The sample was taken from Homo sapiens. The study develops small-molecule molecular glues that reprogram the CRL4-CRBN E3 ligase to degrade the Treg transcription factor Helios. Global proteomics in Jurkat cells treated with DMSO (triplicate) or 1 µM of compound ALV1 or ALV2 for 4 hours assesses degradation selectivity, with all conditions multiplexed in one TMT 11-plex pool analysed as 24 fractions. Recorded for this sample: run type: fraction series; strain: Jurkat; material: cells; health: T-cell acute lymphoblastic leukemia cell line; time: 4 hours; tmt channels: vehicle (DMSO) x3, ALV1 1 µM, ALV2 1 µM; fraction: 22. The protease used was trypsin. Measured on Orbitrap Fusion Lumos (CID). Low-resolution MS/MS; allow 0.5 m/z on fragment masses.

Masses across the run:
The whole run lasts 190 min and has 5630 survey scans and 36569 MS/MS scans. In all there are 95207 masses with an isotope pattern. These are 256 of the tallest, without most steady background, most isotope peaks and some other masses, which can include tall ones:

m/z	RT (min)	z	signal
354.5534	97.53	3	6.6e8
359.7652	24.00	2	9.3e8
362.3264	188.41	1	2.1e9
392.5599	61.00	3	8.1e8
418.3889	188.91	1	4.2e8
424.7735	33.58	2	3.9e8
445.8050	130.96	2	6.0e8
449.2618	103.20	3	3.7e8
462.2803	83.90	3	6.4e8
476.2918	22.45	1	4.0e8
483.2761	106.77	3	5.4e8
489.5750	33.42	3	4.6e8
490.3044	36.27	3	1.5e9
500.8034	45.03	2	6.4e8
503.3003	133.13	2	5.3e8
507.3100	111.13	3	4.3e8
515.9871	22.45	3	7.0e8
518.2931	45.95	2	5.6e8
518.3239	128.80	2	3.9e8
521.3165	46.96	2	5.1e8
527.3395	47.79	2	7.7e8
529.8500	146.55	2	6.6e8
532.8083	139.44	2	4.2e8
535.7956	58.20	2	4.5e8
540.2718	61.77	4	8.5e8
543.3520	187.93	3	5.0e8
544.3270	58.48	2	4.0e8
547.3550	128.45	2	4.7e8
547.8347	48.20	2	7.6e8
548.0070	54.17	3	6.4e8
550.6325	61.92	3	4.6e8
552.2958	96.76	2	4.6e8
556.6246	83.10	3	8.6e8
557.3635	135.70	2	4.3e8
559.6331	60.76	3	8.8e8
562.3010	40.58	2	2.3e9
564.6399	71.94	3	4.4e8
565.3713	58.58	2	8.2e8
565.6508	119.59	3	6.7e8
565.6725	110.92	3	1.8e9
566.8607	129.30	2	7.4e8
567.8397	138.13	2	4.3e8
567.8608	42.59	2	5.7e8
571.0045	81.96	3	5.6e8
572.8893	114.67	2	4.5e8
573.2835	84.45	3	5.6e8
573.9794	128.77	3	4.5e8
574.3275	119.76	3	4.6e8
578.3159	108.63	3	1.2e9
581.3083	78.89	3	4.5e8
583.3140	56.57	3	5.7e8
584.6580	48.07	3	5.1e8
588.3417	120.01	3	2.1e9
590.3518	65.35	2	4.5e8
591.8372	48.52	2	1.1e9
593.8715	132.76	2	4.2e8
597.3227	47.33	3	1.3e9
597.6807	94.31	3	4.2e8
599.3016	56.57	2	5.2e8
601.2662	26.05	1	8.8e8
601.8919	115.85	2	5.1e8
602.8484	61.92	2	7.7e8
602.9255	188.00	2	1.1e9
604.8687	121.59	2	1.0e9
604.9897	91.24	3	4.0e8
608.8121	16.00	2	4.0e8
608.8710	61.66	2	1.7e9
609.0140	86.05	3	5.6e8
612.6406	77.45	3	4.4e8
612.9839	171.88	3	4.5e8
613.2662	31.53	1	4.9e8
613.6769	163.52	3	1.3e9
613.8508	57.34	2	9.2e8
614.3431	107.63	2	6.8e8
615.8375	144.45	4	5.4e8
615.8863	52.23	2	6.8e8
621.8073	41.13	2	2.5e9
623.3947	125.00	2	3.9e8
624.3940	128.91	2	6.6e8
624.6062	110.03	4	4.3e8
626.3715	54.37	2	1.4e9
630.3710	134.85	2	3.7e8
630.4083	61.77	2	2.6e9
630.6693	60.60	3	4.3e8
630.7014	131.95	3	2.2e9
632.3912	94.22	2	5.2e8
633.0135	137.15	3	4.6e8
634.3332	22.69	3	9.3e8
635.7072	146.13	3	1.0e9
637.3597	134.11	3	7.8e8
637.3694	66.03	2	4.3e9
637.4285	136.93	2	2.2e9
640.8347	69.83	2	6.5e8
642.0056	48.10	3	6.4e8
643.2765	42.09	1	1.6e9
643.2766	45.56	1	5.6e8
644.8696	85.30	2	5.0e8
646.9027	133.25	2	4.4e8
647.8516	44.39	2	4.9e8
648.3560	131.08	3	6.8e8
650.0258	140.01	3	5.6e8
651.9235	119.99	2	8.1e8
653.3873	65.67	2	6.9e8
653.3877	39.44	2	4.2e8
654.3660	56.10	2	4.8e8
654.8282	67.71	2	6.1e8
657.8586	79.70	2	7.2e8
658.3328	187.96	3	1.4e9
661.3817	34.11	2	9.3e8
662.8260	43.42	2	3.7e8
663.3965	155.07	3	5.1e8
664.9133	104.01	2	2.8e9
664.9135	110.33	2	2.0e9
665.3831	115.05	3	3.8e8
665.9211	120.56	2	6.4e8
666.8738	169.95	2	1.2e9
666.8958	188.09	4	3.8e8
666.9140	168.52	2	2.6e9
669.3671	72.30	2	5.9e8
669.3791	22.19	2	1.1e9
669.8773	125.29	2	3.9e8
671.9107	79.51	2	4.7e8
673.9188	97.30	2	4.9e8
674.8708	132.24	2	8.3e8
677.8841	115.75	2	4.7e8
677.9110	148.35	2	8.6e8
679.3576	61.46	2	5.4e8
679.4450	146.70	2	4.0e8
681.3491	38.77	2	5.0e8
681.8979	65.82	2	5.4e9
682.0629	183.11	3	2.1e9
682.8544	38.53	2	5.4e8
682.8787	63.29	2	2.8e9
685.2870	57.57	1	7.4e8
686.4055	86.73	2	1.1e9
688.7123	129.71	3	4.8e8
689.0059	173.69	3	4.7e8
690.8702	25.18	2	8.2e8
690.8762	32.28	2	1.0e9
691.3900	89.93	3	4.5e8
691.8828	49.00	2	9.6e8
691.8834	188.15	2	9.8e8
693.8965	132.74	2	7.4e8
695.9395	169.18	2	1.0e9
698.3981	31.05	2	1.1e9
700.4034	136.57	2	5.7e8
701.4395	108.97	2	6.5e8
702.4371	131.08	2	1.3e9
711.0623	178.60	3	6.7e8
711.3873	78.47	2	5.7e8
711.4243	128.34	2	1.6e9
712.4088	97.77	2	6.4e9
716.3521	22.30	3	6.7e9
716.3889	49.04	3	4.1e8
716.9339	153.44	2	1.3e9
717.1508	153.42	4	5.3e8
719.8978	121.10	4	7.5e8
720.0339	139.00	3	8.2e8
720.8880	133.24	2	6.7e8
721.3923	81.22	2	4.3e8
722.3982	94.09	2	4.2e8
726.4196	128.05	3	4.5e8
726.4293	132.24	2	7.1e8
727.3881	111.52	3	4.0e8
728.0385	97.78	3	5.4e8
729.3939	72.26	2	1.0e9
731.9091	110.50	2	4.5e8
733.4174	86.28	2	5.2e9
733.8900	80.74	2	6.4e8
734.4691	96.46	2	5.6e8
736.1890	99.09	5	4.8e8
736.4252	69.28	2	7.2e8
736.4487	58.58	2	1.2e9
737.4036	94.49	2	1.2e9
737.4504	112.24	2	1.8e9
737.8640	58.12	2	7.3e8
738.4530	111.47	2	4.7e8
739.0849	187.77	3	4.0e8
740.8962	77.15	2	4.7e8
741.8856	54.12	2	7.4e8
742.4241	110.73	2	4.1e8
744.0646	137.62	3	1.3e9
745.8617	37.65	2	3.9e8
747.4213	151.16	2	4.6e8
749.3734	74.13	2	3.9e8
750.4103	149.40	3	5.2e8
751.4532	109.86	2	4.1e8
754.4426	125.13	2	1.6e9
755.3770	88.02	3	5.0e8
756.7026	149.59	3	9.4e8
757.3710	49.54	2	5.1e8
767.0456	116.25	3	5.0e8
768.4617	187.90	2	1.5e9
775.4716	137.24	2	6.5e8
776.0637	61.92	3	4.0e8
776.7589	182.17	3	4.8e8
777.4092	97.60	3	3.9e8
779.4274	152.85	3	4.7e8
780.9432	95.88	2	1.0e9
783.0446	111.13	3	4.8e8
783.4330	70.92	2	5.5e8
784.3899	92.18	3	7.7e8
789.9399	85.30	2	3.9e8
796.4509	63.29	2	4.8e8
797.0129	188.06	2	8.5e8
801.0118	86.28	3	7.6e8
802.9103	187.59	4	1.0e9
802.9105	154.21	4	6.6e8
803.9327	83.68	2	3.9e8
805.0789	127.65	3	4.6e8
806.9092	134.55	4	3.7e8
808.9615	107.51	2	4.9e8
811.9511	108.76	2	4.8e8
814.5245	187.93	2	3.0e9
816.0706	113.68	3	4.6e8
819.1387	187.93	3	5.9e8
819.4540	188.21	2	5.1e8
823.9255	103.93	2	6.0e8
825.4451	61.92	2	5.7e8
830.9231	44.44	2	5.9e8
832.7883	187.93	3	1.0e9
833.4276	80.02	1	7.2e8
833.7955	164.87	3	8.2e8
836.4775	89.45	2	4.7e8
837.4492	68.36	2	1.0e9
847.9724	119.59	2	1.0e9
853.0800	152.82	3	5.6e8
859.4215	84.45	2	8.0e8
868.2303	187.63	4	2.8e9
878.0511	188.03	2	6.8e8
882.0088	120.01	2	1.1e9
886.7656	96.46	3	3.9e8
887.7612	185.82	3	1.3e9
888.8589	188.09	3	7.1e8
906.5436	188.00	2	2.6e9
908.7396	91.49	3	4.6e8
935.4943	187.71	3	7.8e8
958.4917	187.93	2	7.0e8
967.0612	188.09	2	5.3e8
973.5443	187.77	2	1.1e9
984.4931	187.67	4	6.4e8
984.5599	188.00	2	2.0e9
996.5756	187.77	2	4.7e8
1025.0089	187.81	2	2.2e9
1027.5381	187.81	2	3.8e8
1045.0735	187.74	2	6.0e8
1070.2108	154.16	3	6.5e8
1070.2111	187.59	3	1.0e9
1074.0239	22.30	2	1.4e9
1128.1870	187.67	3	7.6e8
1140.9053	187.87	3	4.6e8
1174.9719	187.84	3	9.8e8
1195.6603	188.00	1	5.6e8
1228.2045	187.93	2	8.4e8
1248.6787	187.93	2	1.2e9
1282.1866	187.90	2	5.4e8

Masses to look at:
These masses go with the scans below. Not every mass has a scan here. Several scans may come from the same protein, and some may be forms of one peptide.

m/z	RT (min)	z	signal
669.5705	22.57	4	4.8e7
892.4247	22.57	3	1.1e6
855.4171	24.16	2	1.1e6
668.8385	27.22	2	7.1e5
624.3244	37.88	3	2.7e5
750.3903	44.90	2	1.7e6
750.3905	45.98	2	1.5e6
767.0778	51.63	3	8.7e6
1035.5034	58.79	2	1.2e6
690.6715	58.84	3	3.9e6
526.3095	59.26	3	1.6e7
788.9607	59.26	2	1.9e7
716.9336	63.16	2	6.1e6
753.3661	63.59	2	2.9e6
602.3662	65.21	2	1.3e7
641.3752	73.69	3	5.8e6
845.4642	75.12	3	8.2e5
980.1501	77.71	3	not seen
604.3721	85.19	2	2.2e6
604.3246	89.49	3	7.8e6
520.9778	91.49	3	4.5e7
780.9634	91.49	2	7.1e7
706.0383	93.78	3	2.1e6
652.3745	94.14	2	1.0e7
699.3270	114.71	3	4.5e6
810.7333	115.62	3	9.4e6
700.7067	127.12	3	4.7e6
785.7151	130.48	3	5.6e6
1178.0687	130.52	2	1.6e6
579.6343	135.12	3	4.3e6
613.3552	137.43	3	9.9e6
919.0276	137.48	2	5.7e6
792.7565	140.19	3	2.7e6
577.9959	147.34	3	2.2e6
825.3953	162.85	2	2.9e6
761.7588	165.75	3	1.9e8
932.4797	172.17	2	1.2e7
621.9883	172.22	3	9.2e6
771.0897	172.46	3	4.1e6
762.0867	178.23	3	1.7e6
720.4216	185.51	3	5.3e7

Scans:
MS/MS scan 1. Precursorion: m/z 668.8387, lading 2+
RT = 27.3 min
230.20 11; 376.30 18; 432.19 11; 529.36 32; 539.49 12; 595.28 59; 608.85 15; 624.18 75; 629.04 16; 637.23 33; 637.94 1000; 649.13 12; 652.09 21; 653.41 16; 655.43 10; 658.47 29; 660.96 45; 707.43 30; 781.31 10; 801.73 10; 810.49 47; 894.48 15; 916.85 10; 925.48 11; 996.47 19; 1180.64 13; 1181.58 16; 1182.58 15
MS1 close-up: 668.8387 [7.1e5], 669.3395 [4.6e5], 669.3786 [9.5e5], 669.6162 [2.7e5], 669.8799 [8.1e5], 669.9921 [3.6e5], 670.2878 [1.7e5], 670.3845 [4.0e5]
Possible peptides: no confident match

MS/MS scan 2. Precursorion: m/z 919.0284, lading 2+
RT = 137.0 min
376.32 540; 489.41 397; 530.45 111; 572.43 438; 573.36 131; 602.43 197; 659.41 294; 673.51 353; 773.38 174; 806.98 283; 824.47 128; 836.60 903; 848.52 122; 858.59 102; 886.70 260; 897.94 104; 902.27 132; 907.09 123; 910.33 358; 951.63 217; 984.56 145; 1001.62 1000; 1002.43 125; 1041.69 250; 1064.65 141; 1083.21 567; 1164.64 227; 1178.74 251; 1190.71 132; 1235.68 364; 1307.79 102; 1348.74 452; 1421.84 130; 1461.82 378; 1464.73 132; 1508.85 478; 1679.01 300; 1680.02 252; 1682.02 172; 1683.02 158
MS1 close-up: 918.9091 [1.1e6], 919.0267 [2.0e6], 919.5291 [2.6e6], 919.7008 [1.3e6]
Possible peptides: {"[TMT6plex]-VSNENLDYAILK[TMT6plex]": 0.99}
From: Serine protease FAM111B (FAM111B, Q6SJ93)
Explained peaks: 376.32 y1 | 489.41 y2 | 602.43 y3 | 673.51 y4 | 836.60 y5 | 951.63 y6 | 1064.65 y7 | 1178.74 y8 | 1307.79 y9 | 1421.84 y10 | 1508.85 y11 | 530.45 b3 | 659.41 b4 | 773.38 b5 | 1001.62 b7 | 1164.64 b8 | 1235.68 b9 | 1348.74 b10 | 1461.82 b11 | 984.56 b7-NH3 | 910.33 precursor-H2O(2+) | 1002.43 b7+i

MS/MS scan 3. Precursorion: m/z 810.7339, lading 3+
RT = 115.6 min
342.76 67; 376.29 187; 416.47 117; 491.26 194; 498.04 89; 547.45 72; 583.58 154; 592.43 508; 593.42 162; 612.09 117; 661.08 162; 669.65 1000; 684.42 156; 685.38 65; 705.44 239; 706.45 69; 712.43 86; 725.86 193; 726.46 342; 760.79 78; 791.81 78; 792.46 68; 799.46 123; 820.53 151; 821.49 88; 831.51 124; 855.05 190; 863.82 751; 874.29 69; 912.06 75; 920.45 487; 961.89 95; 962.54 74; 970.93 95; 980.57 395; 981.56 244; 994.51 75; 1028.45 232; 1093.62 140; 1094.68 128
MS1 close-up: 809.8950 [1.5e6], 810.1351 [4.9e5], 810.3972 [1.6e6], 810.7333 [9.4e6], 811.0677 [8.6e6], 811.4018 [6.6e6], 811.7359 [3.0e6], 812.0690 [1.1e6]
Possible peptides: {"[TMT6plex]-MVSHFYGNGDIC[Carbamidomethyl]DITDK[TMT6plex]": 0.99}
From: Endoplasmic reticulum lectin 1 (ERLEC1, Q96DZ1)
Explained peaks: 376.29 y1 | 491.26 y2 | 592.43 y3 | 705.44 y4 | 820.53 y5 | 980.57 y6 | 1093.62 y7 | 874.29 y13(2+) | 684.42 b4 | 342.76 b4(2+) | 831.51 b5 | 416.47 b5(2+) | 994.51 b6 | 498.04 b6(2+) | 583.58 b8(2+) | 612.09 b9(2+) | 669.65 b10(2+) | 725.86 b11(2+) | 863.82 b13(2+) | 970.93 b15(2+) | 1028.45 b16(2+) | 962.54 y6-H2O | 593.42 y3+i | 685.38 b4+i | 706.45 y4+i | 821.49 y5+i | 981.56 y6+i

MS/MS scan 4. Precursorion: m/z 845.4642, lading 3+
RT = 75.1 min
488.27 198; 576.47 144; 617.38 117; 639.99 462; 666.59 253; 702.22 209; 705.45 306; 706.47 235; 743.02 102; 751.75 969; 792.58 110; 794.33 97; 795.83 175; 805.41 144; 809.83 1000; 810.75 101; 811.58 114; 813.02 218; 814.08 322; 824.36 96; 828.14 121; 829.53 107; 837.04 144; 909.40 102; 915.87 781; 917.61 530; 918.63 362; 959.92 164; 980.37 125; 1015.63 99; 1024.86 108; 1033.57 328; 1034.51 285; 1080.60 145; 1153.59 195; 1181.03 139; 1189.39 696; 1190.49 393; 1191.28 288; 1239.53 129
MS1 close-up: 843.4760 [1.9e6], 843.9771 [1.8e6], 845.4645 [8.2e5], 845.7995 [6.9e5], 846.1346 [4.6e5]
Possible peptides: {"[TMT6plex]-EEETSIDVAGK[TMT6plex]PN[Deamidated]EVTK[TMT6plex]": 0.98}
From: Monocarboxylate transporter 1 (SLC16A1, P53985)
Explained peaks: 576.47 y3 | 705.45 y4 | 917.61 y6 | 666.59 y8(2+) | 702.22 y9(2+) | 751.75 y10(2+) | 909.40 y13(2+) | 959.92 y14(2+) | 488.27 b2 | 617.38 b3 | 805.41 b5 | 1033.57 b7 | 809.83 b11(2+) | 915.87 b13(2+) | 980.37 b14(2+) | 918.63 y6+i

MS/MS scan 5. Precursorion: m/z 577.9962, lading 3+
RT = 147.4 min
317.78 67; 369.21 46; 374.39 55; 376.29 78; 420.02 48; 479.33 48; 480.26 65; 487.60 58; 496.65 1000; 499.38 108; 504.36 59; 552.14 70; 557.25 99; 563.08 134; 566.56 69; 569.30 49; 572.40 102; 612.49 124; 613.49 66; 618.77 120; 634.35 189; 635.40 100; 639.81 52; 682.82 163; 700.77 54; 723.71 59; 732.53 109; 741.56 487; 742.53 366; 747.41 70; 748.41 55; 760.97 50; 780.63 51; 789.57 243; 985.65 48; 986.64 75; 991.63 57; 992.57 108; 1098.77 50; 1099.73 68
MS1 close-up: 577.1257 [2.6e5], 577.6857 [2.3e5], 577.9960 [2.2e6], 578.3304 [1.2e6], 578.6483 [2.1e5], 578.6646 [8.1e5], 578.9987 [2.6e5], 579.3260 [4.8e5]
Possible peptides: {"[TMT6plex]-GVLLEPFIHQVGGH": 0.99}
From: Inositol hexakisphosphate kinase 1 (IP6K1, Q92551)
Explained peaks: 369.21 y4 | 634.35 y6 | 317.78 y6(2+) | 747.41 y7 | 991.63 y9 | 496.65 y9(2+) | 499.38 b3 | 612.49 b4 | 741.56 b5 | 985.65 b7 | 1098.77 b8 | 618.77 b9(2+) | 682.82 b10(2+) | 479.33 y5-H2O | 480.26 y5-NH3 | 572.40 precursor-H2O(3+) | 613.49 b4+i | 635.40 y6+i

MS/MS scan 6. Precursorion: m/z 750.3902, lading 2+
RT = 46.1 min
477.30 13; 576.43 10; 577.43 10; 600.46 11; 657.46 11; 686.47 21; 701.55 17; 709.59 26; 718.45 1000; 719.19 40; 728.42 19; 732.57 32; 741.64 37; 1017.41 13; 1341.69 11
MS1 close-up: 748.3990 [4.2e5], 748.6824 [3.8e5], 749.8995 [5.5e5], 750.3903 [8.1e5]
Possible peptides: {"[TMT6plex]-QQLEM[Oxidation]YSISR": 0.60, "anything else": 0.40}
From: Small integral membrane protein 19 (SMIM19, Q96E16), if the peptide is right
Explained peaks: 728.42 b4 | 741.64 precursor-H2O(2+)

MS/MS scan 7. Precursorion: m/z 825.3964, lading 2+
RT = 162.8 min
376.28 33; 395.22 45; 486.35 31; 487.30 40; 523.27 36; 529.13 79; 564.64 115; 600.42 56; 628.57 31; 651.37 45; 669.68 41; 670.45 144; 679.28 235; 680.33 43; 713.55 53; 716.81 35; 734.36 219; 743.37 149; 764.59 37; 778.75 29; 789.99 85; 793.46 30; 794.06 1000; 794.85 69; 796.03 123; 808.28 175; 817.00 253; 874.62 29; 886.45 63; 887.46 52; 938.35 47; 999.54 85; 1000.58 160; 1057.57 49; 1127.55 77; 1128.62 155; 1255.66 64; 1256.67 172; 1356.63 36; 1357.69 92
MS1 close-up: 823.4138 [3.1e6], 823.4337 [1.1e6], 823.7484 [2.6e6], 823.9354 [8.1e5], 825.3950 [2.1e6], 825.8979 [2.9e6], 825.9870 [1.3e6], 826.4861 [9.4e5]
Possible peptides: {"[TMT6plex]-YFGC[Carbamidomethyl]ELGAQTQF": 0.85, "anything else": 0.15}
From: Eukaryotic translation initiation factor 5 (EIF5, P55010)
Explained peaks: 395.22 y3 | 523.27 y4 | 651.37 y6 | 764.59 y7 | 886.45 b5 | 999.54 b6 | 1127.55 b8 | 1255.66 b9 | 1356.63 b10

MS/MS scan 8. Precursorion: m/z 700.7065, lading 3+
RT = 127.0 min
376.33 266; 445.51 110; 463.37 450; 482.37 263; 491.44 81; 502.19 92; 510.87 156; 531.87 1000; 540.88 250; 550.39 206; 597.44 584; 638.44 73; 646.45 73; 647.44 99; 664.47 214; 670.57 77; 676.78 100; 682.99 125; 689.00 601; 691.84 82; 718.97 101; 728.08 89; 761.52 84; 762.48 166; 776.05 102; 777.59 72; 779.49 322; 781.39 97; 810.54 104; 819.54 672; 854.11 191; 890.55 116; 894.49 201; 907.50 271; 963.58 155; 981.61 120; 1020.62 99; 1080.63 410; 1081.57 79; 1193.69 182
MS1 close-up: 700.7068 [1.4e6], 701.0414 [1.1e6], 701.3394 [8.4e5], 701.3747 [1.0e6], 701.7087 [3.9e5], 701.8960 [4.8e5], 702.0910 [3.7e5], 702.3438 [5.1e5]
Possible peptides: {"[TMT6plex]-MYQEISVLQDNSSK[TMT6plex]": 0.99}
From: Hemogen (HEMGN, Q9BXL5)
Explained peaks: 376.33 y1 | 463.37 y2 | 550.39 y3 | 664.47 y4 | 779.49 y5 | 907.50 y6 | 1020.62 y7 | 510.87 y7(2+) | 781.39 b4 | 894.49 b5 | 981.61 b6 | 491.44 b6(2+) | 1080.63 b7 | 540.88 b7(2+) | 1193.69 b8 | 597.44 b8(2+) | 718.97 b10(2+) | 776.05 b11(2+) | 819.54 b12(2+) | 646.45 y4-H2O | 647.44 y4-NH3 | 761.52 y5-H2O | 762.48 y5-NH3 | 890.55 y6-NH3 | 963.58 b6-H2O | 531.87 b7-H2O(2+) | 810.54 b12-H2O(2+) | 854.11 b13-H2O(2+) | 1081.57 b7+i

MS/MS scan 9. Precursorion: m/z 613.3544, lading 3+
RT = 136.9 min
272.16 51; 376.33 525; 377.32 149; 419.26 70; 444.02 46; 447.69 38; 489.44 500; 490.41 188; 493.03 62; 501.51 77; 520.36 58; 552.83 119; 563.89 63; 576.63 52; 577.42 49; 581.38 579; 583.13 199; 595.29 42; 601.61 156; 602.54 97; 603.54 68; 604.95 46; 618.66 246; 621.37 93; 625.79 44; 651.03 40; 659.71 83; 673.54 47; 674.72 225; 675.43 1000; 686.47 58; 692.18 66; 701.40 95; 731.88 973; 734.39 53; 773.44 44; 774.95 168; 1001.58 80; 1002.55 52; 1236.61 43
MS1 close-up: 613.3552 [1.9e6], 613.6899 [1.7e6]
Possible peptides: {"[TMT6plex]-VSNENLDYAILK[TMT6plex] via the M+1 peak": 0.95}
From: Serine protease FAM111B (FAM111B, Q6SJ93)
Explained peaks: 376.33 y1 | 489.44 y2 | 602.54 y3 | 673.54 y4 | 773.44 b5 | 444.02 b6(2+) | 1001.58 b7 | 501.51 b7(2+) | 583.13 b8(2+) | 618.66 b9(2+) | 674.72 b10(2+) | 731.88 b11(2+) | 377.32 y1+i | 490.41 y2+i | 1002.55 b7+i

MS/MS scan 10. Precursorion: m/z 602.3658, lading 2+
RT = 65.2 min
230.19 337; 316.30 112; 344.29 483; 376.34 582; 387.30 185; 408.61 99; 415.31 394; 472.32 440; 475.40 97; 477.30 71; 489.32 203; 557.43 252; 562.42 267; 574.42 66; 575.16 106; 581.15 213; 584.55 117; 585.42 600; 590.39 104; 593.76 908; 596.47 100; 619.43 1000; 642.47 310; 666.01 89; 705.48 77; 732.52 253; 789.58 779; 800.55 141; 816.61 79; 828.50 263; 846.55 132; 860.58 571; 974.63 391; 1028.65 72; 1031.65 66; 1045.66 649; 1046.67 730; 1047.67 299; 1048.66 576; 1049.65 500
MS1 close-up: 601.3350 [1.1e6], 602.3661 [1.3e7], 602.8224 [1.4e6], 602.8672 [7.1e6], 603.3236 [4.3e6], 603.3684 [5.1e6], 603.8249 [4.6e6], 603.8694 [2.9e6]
Possible peptides: {"[TMT6plex]-NAGIGWK[TMT6plex]": 0.99}
From: Forkhead box protein J2 (FOXJ2, Q9P0K8)
Explained peaks: 376.34 y1 | 562.42 y2 | 619.43 y3 | 732.52 y4 | 789.58 y5 | 860.58 y6 | 344.29 b1 | 415.31 b2 | 472.32 b3 | 585.42 b4 | 642.47 b5 | 828.50 b6 | 316.30 a1 | 387.30 a2 | 557.43 a4 | 800.55 a6 | 593.76 precursor-H2O(2+)

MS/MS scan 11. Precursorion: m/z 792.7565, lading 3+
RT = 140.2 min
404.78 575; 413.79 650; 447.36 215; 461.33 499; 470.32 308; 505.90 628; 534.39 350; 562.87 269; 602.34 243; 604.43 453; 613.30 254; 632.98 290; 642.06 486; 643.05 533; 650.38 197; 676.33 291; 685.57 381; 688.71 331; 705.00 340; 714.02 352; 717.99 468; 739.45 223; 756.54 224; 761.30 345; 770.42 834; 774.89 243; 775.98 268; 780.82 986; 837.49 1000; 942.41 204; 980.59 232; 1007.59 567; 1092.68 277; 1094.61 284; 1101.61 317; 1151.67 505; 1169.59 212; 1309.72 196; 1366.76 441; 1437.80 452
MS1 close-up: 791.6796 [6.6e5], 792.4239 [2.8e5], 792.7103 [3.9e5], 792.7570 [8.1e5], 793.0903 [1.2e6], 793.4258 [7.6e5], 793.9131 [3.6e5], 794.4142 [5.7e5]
Possible peptides: {"[TMT6plex]-VLC[Carbamidomethyl]HSIAGGTGSGLGSYLLER": 0.99}
From: Tubulin gamma-2 chain (TUBG2, Q9NRH3) (or a close relative)
Explained peaks: 837.49 y7 | 1007.59 y9 | 1094.61 y10 | 1151.67 y11 | 1309.72 y13 | 1366.76 y14 | 1437.80 y15 | 775.98 y16(2+) | 602.34 b3 | 739.45 b4 | 413.79 b5(2+) | 470.32 b6(2+) | 505.90 b7(2+) | 534.39 b8(2+) | 562.87 b9(2+) | 613.30 b10(2+) | 642.06 b11(2+) | 685.57 b12(2+) | 714.02 b13(2+) | 770.42 b14(2+) | 980.59 b18(2+) | 1101.61 b20(2+) | 604.43 b10-H2O(2+) | 632.98 b11-H2O(2+) | 705.00 b13-H2O(2+) | 1092.68 b20-H2O(2+) | 676.33 y5-NH3 or b12-H2O(2+)

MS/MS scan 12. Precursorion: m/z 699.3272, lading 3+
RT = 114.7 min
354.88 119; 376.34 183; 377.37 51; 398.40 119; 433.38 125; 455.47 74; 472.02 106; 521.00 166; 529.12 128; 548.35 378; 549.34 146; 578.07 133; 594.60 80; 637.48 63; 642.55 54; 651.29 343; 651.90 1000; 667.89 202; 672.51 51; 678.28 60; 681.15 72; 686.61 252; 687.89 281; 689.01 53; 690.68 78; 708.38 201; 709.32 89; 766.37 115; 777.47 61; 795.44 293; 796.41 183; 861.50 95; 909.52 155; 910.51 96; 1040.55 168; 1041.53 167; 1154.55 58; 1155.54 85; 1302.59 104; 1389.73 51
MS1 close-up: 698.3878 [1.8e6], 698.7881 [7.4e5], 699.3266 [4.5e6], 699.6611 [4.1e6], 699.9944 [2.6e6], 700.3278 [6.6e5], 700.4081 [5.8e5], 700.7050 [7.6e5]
Possible peptides: {"[TMT6plex]-YNEC[Carbamidomethyl]LMNFSC[Carbamidomethyl]N[Deamidated]GK[TMT6plex]": 0.98}
From: CCR4-NOT transcription complex subunit 6-like (CNOT6L, Q96LI5)
Explained peaks: 376.34 y1 | 433.38 y2 | 548.35 y3 | 708.38 y4 | 354.88 y4(2+) | 795.44 y5 | 398.40 y5(2+) | 472.02 y6(2+) | 529.12 y7(2+) | 594.60 y8(2+) | 909.52 b5 | 455.47 b5(2+) | 1040.55 b6 | 521.00 b6(2+) | 1154.55 b7 | 578.07 b7(2+) | 777.47 y5-H2O | 651.29 b8(2+) or y9(2+) | 377.37 y1+i | 549.34 y3+i | 709.32 y4+i | 910.51 b5+i

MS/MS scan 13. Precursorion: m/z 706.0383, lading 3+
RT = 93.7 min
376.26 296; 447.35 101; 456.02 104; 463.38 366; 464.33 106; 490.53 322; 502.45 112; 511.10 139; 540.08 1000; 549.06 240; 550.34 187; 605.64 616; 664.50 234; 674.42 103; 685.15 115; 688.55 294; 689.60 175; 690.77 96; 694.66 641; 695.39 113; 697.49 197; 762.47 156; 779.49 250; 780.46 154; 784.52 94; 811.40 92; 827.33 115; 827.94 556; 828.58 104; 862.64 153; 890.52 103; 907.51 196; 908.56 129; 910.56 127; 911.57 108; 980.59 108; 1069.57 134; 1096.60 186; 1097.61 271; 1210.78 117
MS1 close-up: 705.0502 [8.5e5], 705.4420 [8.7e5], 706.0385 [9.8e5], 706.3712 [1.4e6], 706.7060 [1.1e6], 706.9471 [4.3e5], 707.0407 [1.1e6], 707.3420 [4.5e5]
Against scan 8, the neutral mass is about 16.00 Da heavier. Recurring here: that scan's y1, y2, y3, y4, y5, y6 and y7(2+). Shifted by that mass, divided by the ion's charge: that scan's b5 to 910.56, b7 to 1096.60, b7(2+) to 549.06, b8(2+) to 605.64, b12(2+) to 827.33.
Possible peptides: {"[TMT6plex]-M[Oxidation]YQEISVLQDNSSK[TMT6plex]": 0.99}
From: Hemogen (HEMGN, Q9BXL5)
Explained peaks: 376.26 y1 | 463.38 y2 | 550.34 y3 | 664.50 y4 | 779.49 y5 | 907.51 y6 | 511.10 y7(2+) | 910.56 b5 | 1096.60 b7 | 549.06 b7(2+) | 605.64 b8(2+) | 827.33 b12(2+) | 762.47 y5-NH3 | 890.52 y6-NH3 | 980.59 b6-NH3 | 540.08 b7-H2O(2+) | 464.33 y2+i | 780.46 y5+i | 908.56 y6+i

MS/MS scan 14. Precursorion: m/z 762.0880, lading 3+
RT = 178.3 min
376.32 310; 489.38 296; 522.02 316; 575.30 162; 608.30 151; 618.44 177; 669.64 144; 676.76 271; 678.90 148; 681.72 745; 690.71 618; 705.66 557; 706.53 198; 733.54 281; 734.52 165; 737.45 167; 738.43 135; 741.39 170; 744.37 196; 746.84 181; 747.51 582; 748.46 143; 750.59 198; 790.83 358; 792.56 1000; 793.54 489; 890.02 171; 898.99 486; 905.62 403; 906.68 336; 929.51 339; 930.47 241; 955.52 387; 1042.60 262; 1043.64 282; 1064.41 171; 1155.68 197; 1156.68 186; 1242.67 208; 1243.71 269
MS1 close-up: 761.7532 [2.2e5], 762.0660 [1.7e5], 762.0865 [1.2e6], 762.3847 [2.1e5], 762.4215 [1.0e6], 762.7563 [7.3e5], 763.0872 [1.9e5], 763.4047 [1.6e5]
Possible peptides: {"[TMT6plex]-SEEPAGQ[Deamidated]ILSHLSSELK[TMT6plex]": 0.70, "anything else": 0.30}
From: Serine/arginine repetitive matrix protein 2 (SRRM2, Q9UQ35), if the peptide is right
Explained peaks: 376.32 y1 | 489.38 y2 | 618.44 y3 | 705.66 y4 | 792.56 y5 | 905.62 y6 | 678.90 y10(2+) | 575.30 b3 | 929.51 b7 | 522.02 b8(2+) | 1155.68 b9 | 1242.67 b10 | 690.71 b11(2+) | 746.84 b12(2+) | 790.83 b13(2+) | 669.64 y10-H2O(2+) | 1042.60 b8 or y7 | 706.53 y4+i | 793.54 y5+i | 930.47 b7+i

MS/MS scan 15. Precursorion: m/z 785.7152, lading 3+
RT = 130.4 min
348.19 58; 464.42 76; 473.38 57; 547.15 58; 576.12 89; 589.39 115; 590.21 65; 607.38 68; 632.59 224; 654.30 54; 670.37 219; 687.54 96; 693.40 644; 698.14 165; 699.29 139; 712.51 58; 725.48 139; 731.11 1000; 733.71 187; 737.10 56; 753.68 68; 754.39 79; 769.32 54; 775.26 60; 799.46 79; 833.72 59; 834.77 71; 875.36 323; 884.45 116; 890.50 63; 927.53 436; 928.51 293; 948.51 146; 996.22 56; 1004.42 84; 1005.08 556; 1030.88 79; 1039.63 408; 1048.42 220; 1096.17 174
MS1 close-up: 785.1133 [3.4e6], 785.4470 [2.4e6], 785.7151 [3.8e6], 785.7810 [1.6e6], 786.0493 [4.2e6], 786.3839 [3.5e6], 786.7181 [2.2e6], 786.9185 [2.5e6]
Possible peptides: {"[TMT6plex]-YDYQQPQNQADSVQLSLE": 0.90}
From: Small integral membrane protein 19 (SMIM19, Q96E16)
Explained peaks: 348.19 y3 | 589.39 y5 | 890.50 y8 | 799.46 b4 | 927.53 b5 | 698.14 b9(2+) | 733.71 b10(2+) | 834.77 b12(2+) | 1004.42 b15(2+) | 1048.42 b16(2+) | 670.37 y6-H2O | 875.36 b13-H2O(2+) | 928.51 b5+i

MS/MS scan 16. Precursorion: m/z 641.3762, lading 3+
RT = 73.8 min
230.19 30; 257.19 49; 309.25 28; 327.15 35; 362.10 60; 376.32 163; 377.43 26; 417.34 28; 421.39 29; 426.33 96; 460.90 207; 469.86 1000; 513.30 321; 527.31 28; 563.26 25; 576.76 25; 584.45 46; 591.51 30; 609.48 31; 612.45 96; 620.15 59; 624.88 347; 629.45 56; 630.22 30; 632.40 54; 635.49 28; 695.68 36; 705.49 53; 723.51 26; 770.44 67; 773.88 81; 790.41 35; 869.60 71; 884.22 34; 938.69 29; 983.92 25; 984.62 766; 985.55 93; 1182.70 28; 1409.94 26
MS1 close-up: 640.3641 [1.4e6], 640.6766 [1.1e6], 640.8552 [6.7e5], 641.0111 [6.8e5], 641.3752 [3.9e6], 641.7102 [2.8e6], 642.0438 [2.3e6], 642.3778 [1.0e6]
Possible peptides: {"[TMT6plex]-IIQGEVDPTQVHK[TMT6plex]": 0.99}
From: Tubulin gamma-2 chain (TUBG2, Q9NRH3) (or a close relative)
Explained peaks: 376.32 y1 | 513.30 y2 | 257.19 y2(2+) | 612.45 y3 | 421.39 y5(2+) | 938.69 y6 | 469.86 y6(2+) | 576.76 y8(2+) | 790.41 y12(2+) | 584.45 b3 | 770.44 b5 | 869.60 b6 | 984.62 b7 | 1182.70 b9 | 1409.94 b11 | 705.49 b11(2+) | 773.88 b12(2+) | 723.51 y4-NH3 | 460.90 y6-H2O(2+) | 632.40 y9-H2O(2+) | 426.33 b6-H2O(2+) | 635.49 precursor-H2O(3+) | 377.43 y1+i | 985.55 b7+i

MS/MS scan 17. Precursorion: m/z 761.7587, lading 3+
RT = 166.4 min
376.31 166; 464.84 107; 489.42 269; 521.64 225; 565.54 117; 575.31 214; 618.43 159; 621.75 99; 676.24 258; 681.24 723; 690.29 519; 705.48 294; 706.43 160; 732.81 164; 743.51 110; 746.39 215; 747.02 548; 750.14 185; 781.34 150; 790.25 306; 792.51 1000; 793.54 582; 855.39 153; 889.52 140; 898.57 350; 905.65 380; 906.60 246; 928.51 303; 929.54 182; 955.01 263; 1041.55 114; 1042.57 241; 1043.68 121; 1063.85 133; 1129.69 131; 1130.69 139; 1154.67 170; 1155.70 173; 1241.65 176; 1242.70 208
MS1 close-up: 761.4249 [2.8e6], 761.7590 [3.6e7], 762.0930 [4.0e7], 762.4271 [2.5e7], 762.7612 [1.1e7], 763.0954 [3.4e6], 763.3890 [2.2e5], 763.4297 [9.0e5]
Possible peptides: {"[TMT6plex]-SEEPAGQILSHLSSELK[TMT6plex]": 0.99}
From: Serine/arginine repetitive matrix protein 2 (SRRM2, Q9UQ35)
Explained peaks: 376.31 y1 | 489.42 y2 | 618.43 y3 | 705.48 y4 | 792.51 y5 | 905.65 y6 | 1042.57 y7 | 1129.69 y8 | 565.54 y8(2+) | 1242.70 y9 | 855.39 y14(2+) | 575.31 b3 | 743.51 b5 | 928.51 b7 | 1041.55 b8 | 1154.67 b9 | 1241.65 b10 | 690.29 b11(2+) | 746.39 b12(2+) | 790.25 b13(2+) | 621.75 b10(2+) or y9(2+) | 706.43 y4+i | 793.54 y5+i | 906.60 y6+i | 929.54 b7+i | 1043.68 y7+i

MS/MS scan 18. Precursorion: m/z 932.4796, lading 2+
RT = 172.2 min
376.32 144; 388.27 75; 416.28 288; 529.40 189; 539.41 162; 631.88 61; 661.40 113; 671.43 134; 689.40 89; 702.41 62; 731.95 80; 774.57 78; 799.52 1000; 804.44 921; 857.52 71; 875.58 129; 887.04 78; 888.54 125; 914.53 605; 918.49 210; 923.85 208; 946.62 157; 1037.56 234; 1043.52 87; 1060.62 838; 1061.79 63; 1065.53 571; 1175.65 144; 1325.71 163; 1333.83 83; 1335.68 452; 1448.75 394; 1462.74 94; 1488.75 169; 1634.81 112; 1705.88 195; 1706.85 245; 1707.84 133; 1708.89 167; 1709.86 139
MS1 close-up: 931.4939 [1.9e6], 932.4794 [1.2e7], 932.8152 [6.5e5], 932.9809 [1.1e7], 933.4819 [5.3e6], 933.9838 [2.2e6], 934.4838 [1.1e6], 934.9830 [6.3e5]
Possible peptides: {"[TMT6plex]-WIC[Carbamidomethyl]DNFPYYK[TMT6plex]": 0.99}
From: Forkhead box protein J2 (FOXJ2, Q9P0K8)
Explained peaks: 376.32 y1 | 539.41 y2 | 702.41 y3 | 799.52 y4 | 946.62 y5 | 1060.62 y6 | 1175.65 y7 | 1335.68 y8 | 1448.75 y9 | 416.28 b1 | 529.40 b2 | 689.40 b3 | 804.44 b4 | 918.49 b5 | 1065.53 b6 | 1325.71 b8 | 1488.75 b9 | 1043.52 y6-NH3 | 671.43 b3-H2O | 388.27 a1 | 661.40 a3 | 1037.56 a6 | 923.85 precursor-H2O(2+) | 1061.79 y6+i

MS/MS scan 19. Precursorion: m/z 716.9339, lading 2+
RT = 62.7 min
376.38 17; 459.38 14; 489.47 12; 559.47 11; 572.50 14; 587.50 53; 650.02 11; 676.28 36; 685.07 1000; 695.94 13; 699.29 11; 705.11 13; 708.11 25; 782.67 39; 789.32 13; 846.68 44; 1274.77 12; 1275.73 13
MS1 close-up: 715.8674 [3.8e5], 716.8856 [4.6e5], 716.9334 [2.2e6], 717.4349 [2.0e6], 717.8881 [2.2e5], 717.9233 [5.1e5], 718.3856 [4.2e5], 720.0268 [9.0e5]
Possible peptides: {"[TMT6plex]-TQQPLM[Oxidation]LK[TMT6plex]": 0.90}
From: Tubulin-specific chaperone E (TBCE, Q15813)
Explained peaks: 376.38 y1 | 489.47 y2 | 846.68 y5 | 459.38 b2 | 587.50 b3 | 559.47 a3 | 708.11 precursor-H2O(2+)

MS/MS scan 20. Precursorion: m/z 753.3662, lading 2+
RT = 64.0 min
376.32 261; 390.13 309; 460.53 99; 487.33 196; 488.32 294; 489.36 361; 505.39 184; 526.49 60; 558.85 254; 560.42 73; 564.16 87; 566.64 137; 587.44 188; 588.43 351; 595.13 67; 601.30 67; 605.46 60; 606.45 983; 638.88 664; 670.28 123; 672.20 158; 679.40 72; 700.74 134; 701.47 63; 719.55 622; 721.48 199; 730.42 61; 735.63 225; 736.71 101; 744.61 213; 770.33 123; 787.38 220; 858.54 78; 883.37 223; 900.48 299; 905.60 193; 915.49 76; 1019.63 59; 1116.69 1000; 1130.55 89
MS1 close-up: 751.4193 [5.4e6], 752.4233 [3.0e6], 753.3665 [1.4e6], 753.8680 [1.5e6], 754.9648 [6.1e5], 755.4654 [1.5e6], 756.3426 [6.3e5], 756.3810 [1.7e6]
Possible peptides: {"NDC[Carbamidomethyl]PNWITEK[TMT6plex]": 0.99}
From: Protein SCAF11 (SCAF11, Q99590)
Explained peaks: 376.32 y1 | 505.39 y2 | 606.45 y3 | 719.55 y4 | 905.60 y5 | 1019.63 y6 | 1116.69 y7 | 558.85 y7(2+) | 638.88 y8(2+) | 390.13 b3 | 601.30 b5 | 787.38 b6 | 900.48 b7 | 1130.55 b9 | 488.32 y2-NH3 | 588.43 y3-H2O | 701.47 y4-H2O | 770.33 b6-NH3 | 883.37 b7-NH3 | 487.33 b4 or y2-H2O | 744.61 precursor-H2O(2+)

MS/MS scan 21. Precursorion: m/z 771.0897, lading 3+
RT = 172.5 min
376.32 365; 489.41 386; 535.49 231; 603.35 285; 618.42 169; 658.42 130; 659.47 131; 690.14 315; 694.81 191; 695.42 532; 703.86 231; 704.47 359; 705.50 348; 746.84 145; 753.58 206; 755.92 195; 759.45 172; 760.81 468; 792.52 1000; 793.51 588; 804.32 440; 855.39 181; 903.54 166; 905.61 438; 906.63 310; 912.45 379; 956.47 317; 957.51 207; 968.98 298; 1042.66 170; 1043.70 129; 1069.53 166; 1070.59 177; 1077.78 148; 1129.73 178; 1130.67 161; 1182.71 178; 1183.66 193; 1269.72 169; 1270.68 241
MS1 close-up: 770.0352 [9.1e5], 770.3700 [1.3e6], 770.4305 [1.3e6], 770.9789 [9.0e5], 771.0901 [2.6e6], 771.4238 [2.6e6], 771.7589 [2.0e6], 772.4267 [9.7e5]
Against scan 17, this peptide measures about 27.99 Da heavier. The peaks in common include scan 17's y2, y3, y4, y5, y6, y7, y8 and y14(2+). Shifted by that mass: scan 17's b3 to 603.35, b7 to 956.47, b8 to 1069.53, b9 to 1182.71, b10 to 1269.72.
Possible peptides: {"[TMT6plex]-S[Formyl]EEPAGQILSHLSSELK[TMT6plex]": 0.85, "anything else": 0.15}
From: Serine/arginine repetitive matrix protein 2 (SRRM2, Q9UQ35)
Explained peaks: 376.32 y1 | 489.41 y2 | 618.42 y3 | 705.50 y4 | 792.52 y5 | 905.61 y6 | 1042.66 y7 | 1129.73 y8 | 855.39 y14(2+) | 603.35 b3 | 956.47 b7 | 1069.53 b8 | 535.49 b8(2+) | 1182.71 b9 | 1269.72 b10 | 703.86 b11(2+) | 760.81 b12(2+) | 804.32 b13(2+) | 912.45 b15(2+) | 968.98 b16(2+) | 694.81 b11-H2O(2+) | 793.51 y5+i | 906.63 y6+i | 957.51 b7+i | 1043.70 y7+i | 1130.67 y8+i

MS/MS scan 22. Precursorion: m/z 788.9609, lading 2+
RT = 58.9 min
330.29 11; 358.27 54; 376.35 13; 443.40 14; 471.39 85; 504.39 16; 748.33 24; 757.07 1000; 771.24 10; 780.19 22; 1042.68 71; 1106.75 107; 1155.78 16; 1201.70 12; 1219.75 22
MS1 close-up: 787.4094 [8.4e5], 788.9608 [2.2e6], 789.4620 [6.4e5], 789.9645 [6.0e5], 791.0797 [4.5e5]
Possible peptides: {"[TMT6plex]-QLPGSM[Oxidation]TIQK[TMT6plex]": 0.90}
From: Tubulin-specific chaperone E (TBCE, Q15813)
Explained peaks: 376.35 y1 | 504.39 y2 | 1106.75 y8 | 1219.75 y9 | 471.39 b2 | 330.29 a1 | 443.40 a2 | 780.19 precursor-H2O(2+)

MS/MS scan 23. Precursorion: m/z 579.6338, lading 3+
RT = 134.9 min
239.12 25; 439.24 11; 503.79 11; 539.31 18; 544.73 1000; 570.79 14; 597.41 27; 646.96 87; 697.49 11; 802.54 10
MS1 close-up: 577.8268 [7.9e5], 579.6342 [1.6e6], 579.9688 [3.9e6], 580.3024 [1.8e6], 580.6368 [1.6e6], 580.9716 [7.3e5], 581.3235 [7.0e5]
Possible peptides: {"[TMT6plex]-ELYLEEALQN[Deamidated]ER": 0.35, "[TMT6plex]-ELYLEEALQ[Deamidated]NER": 0.25, "anything else": 0.40}
These differ only in where the modification sits.
From: Ethylmalonyl-CoA decarboxylase (ECHDC1, Q9NTX5), if the peptide is right
Explained peaks for the first candidate: no assignments

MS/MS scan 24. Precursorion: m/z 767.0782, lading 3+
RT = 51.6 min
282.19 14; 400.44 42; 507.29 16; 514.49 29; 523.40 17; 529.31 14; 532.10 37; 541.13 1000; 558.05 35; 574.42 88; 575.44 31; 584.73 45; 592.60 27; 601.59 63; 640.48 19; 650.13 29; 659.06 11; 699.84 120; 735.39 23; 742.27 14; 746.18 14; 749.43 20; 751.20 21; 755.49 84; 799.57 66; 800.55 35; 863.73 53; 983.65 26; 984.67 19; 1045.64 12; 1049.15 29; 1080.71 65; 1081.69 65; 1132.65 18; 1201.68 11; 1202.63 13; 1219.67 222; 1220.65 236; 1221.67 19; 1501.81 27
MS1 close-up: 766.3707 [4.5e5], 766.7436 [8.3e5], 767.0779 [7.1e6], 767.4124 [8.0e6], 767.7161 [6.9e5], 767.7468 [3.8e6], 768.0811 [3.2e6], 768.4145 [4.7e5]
Possible peptides: {"[TMT6plex]-LPQSSSSESSPPSPQPTK[TMT6plex]": 0.90}
From: Serine/arginine repetitive matrix protein 2 (SRRM2, Q9UQ35)
Explained peaks: 574.42 y3 | 799.57 y5 | 400.44 y5(2+) | 983.65 y7 | 1080.71 y8 | 541.13 y8(2+) | 584.73 y9(2+) | 1045.64 b8 | 1132.65 b9 | 1219.67 b10 | 751.20 b13(2+) | 863.73 b15(2+) | 558.05 b9-H2O(2+) | 601.59 b10-H2O(2+) | 650.13 b11-H2O(2+) | 800.55 y5+i | 984.67 y7+i

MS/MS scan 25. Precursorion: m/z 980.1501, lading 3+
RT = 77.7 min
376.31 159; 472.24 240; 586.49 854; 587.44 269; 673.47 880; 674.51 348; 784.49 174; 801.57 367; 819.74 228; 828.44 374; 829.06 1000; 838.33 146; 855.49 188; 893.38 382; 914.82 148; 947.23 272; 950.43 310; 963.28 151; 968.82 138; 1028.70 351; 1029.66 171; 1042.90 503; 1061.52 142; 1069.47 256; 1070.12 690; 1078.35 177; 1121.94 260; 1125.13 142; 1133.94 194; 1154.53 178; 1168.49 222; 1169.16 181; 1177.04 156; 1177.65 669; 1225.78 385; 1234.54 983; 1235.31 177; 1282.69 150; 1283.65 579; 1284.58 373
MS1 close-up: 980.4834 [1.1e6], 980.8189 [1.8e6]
Possible peptides: {"NNDQPQSANANEPQDSTVNLQSPLK[TMT6plex]": 0.99}
From: Zinc finger E-box-binding homeobox 1 (ZEB1, P37275)
Explained peaks: 376.31 y1 | 586.49 y3 | 673.47 y4 | 801.57 y5 | 914.82 y6 | 1028.70 y7 | 828.44 y13(2+) | 893.38 y14(2+) | 950.43 y15(2+) | 1042.90 y17(2+) | 1078.35 y18(2+) | 1121.94 y19(2+) | 1234.54 y21(2+) | 472.24 b4 | 855.49 b8 | 1154.53 b11 | 1283.65 b12 | 1133.94 b21(2+) | 1177.04 b22(2+) | 1225.78 b23(2+) | 819.74 y13-H2O(2+) | 838.33 b8-NH3 | 947.23 b18-H2O(2+) | 784.49 y5-NH3 or b7 | 587.44 y3+i | 674.51 y4+i | 1029.66 y7+i | 1284.58 b12+i

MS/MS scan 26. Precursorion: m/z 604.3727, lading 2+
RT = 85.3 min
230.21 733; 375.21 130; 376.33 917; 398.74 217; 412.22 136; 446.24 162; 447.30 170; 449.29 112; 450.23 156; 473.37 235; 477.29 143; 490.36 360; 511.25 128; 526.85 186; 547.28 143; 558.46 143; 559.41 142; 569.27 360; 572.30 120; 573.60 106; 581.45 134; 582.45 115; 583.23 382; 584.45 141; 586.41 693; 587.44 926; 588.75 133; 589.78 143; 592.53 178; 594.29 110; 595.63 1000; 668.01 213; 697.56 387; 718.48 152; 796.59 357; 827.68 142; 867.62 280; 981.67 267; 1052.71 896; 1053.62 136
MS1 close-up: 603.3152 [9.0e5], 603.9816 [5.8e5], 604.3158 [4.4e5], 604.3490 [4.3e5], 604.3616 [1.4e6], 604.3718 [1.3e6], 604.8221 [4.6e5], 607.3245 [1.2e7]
Possible peptides: {"[TMT6plex]-QLLIVANAH": 0.70, "[TMT6plex]-QLILVANAH": 0.30}
The sequence fits with Ile and with Leu.
From: CCR4-NOT transcription complex subunit 6-like (CNOT6L, Q96LI5) (or a close relative)
Explained peaks for the first candidate: 412.22 y4 | 511.25 y5 | 584.45 b3 | 697.56 b4 | 796.59 b5 | 867.62 b6 | 981.67 b7 | 1052.71 b8 | 595.63 precursor-H2O(2+) | 1053.62 b8+i

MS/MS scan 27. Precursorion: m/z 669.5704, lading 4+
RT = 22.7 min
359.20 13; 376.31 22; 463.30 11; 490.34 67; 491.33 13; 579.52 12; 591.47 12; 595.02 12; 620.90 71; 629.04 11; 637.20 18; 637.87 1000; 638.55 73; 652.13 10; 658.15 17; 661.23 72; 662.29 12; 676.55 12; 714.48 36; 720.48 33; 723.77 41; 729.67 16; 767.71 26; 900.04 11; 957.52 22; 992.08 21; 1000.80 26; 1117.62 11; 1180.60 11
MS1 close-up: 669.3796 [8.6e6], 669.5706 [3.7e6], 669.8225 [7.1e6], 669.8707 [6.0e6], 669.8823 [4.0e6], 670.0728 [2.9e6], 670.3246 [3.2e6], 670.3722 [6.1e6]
Possible peptides: {"[TMT6plex]-ESHWEENRNENSGNSWNK[TMT6plex]": 0.90}
From: Protein SCAF11 (SCAF11, Q99590)
Explained peaks: 376.31 y1 | 490.34 y2 | 638.55 b14(3+) | 1000.80 b15(2+) | 491.33 y2+i

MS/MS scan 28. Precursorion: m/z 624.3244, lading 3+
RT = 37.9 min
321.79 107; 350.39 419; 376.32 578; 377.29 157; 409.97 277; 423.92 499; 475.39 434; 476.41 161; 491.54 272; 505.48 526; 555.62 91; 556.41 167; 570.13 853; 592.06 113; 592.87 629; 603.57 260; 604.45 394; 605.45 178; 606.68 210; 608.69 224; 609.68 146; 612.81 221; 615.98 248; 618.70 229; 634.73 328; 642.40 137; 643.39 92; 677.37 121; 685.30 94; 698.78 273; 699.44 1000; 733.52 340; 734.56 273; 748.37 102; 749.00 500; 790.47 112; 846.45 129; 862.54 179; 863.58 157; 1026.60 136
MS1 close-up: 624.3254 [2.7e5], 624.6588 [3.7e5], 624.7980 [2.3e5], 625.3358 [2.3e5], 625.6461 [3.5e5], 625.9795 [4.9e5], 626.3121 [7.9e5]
Possible peptides: {"[TMT6plex]-STSHGFYEEEVK[TMT6plex]": 0.99}
From: Ethylmalonyl-CoA decarboxylase (ECHDC1, Q9NTX5)
Explained peaks: 376.32 y1 | 475.39 y2 | 604.45 y3 | 733.52 y4 | 862.54 y5 | 642.40 b4 | 321.79 b4(2+) | 699.44 b5 | 350.39 b5(2+) | 846.45 b6 | 423.92 b6(2+) | 505.48 b7(2+) | 570.13 b8(2+) | 634.73 b9(2+) | 698.78 b10(2+) | 748.37 b11(2+) | 618.70 precursor-H2O(3+) | 377.29 y1+i | 476.41 y2+i | 605.45 y3+i

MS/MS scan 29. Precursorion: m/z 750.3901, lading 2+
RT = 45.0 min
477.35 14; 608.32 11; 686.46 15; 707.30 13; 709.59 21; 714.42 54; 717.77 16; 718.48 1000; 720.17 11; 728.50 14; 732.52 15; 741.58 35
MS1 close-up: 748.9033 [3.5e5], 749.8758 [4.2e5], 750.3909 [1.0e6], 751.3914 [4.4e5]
Possible peptides: {"[TMT6plex]-QQLEM[Oxidation]YSISR": 0.60, "anything else": 0.40}
From: Small integral membrane protein 19 (SMIM19, Q96E16), if the peptide is right
Explained peaks: 741.58 precursor-H2O(2+)

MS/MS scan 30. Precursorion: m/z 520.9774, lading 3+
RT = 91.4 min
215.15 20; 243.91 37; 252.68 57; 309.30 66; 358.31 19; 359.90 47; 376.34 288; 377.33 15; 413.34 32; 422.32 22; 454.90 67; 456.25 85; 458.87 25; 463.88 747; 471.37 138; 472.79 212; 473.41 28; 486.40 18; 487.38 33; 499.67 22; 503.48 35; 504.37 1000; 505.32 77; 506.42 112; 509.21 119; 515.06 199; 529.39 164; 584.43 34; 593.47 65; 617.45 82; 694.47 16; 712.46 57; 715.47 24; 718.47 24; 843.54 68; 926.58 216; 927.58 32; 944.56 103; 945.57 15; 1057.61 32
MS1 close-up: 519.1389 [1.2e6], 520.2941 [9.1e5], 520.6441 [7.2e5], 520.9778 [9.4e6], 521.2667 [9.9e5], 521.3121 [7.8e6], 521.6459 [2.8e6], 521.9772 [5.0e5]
Compared with scan 22, the neutral mass is about 16.00 Da lighter. Recurring here: that scan's b2, y1 and y2.
Possible peptides: {"[TMT6plex]-QLPGSMTIQK[TMT6plex]": 0.99}
From: Tubulin-specific chaperone E (TBCE, Q15813)
Explained peaks: 376.34 y1 | 504.37 y2 | 252.68 y2(2+) | 617.45 y3 | 309.30 y3(2+) | 718.47 y4 | 359.90 y4(2+) | 471.37 b2 | 712.46 b5 | 843.54 b6 | 422.32 b6(2+) | 944.56 b7 | 472.79 b7(2+) | 1057.61 b8 | 529.39 b8(2+) | 486.40 y2-H2O | 487.38 y2-NH3 | 694.47 b5-H2O | 413.34 b6-H2O(2+) | 926.58 b7-H2O | 463.88 b7-H2O(2+) | 584.43 b9-H2O(2+) | 515.06 precursor-H2O(3+) | 377.33 y1+i | 505.32 y2+i | 927.58 b7-H2O+i | 945.57 b7+i

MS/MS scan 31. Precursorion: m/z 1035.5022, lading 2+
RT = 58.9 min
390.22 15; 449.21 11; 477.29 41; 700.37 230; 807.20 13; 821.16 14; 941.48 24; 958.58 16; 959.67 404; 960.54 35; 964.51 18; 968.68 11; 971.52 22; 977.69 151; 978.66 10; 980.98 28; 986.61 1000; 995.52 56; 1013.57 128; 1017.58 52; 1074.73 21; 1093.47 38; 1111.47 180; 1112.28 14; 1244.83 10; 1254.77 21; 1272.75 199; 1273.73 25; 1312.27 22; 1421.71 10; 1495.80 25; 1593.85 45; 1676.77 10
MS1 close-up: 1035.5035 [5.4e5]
Possible peptides: {"[TMT6plex]-C[Carbamidomethyl]SPGS[Phospho]PTDPNATLSK[TMT6plex]": 0.90}
From: Forkhead box protein J2 (FOXJ2, Q9P0K8)
Explained peaks: 959.67 y7 | 1074.73 y8 | 1272.75 y10 | 1593.85 y13 | 390.22 b1 | 477.29 b2 | 1111.47 b8 | 941.48 y7-H2O | 1254.77 y10-H2O | 1421.71 y11-H2O | 1495.80 y13-H3PO4 | 700.37 b5-H3PO4 | 1013.57 b8-H3PO4 | 1093.47 b8-H2O | 1676.77 b14-H2O | 986.61 precursor-H3PO4(2+) | 960.54 y7+i | 1112.28 b8+i | 1273.73 y10+i

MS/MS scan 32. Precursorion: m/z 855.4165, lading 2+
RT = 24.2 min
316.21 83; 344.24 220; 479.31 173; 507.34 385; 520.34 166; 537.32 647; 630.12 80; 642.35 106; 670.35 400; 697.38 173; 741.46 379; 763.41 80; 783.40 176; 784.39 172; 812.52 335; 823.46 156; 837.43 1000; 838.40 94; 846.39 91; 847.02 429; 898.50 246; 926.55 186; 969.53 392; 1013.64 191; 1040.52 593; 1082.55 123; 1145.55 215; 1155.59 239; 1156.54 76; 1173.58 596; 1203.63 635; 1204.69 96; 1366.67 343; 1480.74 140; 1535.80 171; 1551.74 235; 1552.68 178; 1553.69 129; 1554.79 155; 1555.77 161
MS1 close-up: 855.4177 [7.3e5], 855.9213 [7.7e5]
Possible peptides: {"[TMT6plex]-NYYAANSC[Carbamidomethyl]PPPAR": 0.99}
From: Zinc finger matrin-type protein 3 (ZMAT3, Q9HA38)
Explained peaks: 537.32 y5 | 697.38 y6 | 898.50 y8 | 969.53 y9 | 1040.52 y10 | 1203.63 y11 | 1366.67 y12 | 344.24 b1 | 507.34 b2 | 670.35 b3 | 741.46 b4 | 812.52 b5 | 926.55 b6 | 1013.64 b7 | 1173.58 b8 | 1535.80 b12 | 520.34 y5-NH3 | 1155.59 b8-H2O | 316.21 a1 | 479.31 a2 | 642.35 a3 | 1145.55 a8 | 846.39 precursor-H2O(2+) | 1204.69 y11+i

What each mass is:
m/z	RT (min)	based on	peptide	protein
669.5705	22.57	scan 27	[TMT6plex]-ESHWEENRNENSGNSWNK[TMT6plex]	SCAF11
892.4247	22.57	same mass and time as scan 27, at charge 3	[TMT6plex]-ESHWEENRNENSGNSWNK[TMT6plex]	SCAF11
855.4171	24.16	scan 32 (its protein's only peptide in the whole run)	[TMT6plex]-NYYAANSC[Carbamidomethyl]PPPAR	ZMAT3 (rests on one peptide)
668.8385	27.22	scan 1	unassigned	-
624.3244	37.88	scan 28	[TMT6plex]-STSHGFYEEEVK[TMT6plex]	ECHDC1
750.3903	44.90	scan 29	[TMT6plex]-QQLEM[Oxidation]YSISR (uncertain)	SMIM19, if the peptide is right
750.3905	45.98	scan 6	[TMT6plex]-QQLEM[Oxidation]YSISR (uncertain)	SMIM19, if the peptide is right
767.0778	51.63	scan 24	[TMT6plex]-LPQSSSSESSPPSPQPTK[TMT6plex]	SRRM2
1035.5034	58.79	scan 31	[TMT6plex]-C[Carbamidomethyl]SPGS[Phospho]PTDPNATLSK[TMT6plex]	FOXJ2
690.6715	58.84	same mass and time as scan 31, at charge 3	[TMT6plex]-C[Carbamidomethyl]SPGS[Phospho]PTDPNATLSK[TMT6plex]	FOXJ2
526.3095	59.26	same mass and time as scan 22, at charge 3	[TMT6plex]-QLPGSM[Oxidation]TIQK[TMT6plex]	TBCE
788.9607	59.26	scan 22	[TMT6plex]-QLPGSM[Oxidation]TIQK[TMT6plex]	TBCE
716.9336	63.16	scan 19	[TMT6plex]-TQQPLM[Oxidation]LK[TMT6plex]	TBCE
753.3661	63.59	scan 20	NDC[Carbamidomethyl]PNWITEK[TMT6plex]	SCAF11
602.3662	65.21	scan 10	[TMT6plex]-NAGIGWK[TMT6plex]	FOXJ2
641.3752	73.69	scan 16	[TMT6plex]-IIQGEVDPTQVHK[TMT6plex]	TUBG2 (or a close relative)
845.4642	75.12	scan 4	[TMT6plex]-EEETSIDVAGK[TMT6plex]PN[Deamidated]EVTK[TMT6plex]	SLC16A1
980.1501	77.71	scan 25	NNDQPQSANANEPQDSTVNLQSPLK[TMT6plex]	ZEB1
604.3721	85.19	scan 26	[TMT6plex]-QLLIVANAH (I or L uncertain)	CNOT6L (or a close relative)
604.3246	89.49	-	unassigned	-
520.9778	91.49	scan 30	[TMT6plex]-QLPGSMTIQK[TMT6plex]	TBCE
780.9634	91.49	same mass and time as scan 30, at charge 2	[TMT6plex]-QLPGSMTIQK[TMT6plex]	TBCE
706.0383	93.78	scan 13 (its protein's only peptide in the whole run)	[TMT6plex]-M[Oxidation]YQEISVLQDNSSK[TMT6plex]	HEMGN (rests on one peptide)
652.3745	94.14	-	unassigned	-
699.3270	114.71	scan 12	[TMT6plex]-YNEC[Carbamidomethyl]LMNFSC[Carbamidomethyl]N[Deamidated]GK[TMT6plex]	CNOT6L
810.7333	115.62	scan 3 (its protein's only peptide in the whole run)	[TMT6plex]-MVSHFYGNGDIC[Carbamidomethyl]DITDK[TMT6plex]	ERLEC1 (rests on one peptide)
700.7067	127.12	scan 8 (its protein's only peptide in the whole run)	[TMT6plex]-MYQEISVLQDNSSK[TMT6plex]	HEMGN (rests on one peptide)
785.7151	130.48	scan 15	[TMT6plex]-YDYQQPQNQADSVQLSLE	SMIM19
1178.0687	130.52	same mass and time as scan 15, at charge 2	[TMT6plex]-YDYQQPQNQADSVQLSLE	SMIM19
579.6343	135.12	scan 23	[TMT6plex]-ELYLEEALQN[Deamidated]ER (only a guess)	ECHDC1, if the peptide is right
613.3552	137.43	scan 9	[TMT6plex]-VSNENLDYAILK[TMT6plex] via the M+1 peak	FAM111B
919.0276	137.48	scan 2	[TMT6plex]-VSNENLDYAILK[TMT6plex]	FAM111B
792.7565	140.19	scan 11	[TMT6plex]-VLC[Carbamidomethyl]HSIAGGTGSGLGSYLLER	TUBG2 (or a close relative)
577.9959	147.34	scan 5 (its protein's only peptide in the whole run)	[TMT6plex]-GVLLEPFIHQVGGH	IP6K1 (rests on one peptide)
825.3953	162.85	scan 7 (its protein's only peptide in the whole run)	[TMT6plex]-YFGC[Carbamidomethyl]ELGAQTQF	EIF5 (rests on one peptide)
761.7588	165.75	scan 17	[TMT6plex]-SEEPAGQILSHLSSELK[TMT6plex]	SRRM2
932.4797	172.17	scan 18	[TMT6plex]-WIC[Carbamidomethyl]DNFPYYK[TMT6plex]	FOXJ2
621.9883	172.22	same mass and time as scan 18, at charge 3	[TMT6plex]-WIC[Carbamidomethyl]DNFPYYK[TMT6plex]	FOXJ2
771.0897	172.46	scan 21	[TMT6plex]-S[Formyl]EEPAGQILSHLSSELK[TMT6plex]	SRRM2
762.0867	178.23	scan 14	[TMT6plex]-SEEPAGQ[Deamidated]ILSHLSSELK[TMT6plex] (uncertain)	SRRM2, if the peptide is right
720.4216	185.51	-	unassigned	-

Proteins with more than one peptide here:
- Scans 10, 18 and 31: 3 peptides of Forkhead box protein J2 (FOXJ2, Q9P0K8). These scans cover residues 42-56 and 95-111 of its 574 residues.
- Scans 11 and 16: 2 peptides of Tubulin gamma-2 chain (TUBG2, Q9NRH3). These scans cover residues 136-156 and 323-335 of its 451 residues. Each could also come from a close relative.
- Scans 12 and 26: 2 peptides of CCR4-NOT transcription complex subunit 6-like (CNOT6L, Q96LI5). These scans cover residues 352-360 and 440-452 of its 555 residues. 1 of the peptides could also come from a close relative.
- Scans 17, 21 and 24: 2 peptides of Serine/arginine repetitive matrix protein 2 (SRRM2, Q9UQ35). These scans cover residues 412-429 and 1245-1261 of its 2752 residues. Scan 14 may belong here too.
- Scans 19, 22 and 30: 2 peptides of Tubulin-specific chaperone E (TBCE, Q15813). These scans cover residues 435-442 and 464-473 of its 527 residues.
- Scans 20 and 27: 2 peptides of Protein SCAF11 (SCAF11, Q99590). These scans cover residues 1018-1027 and 1044-1061 of its 1463 residues.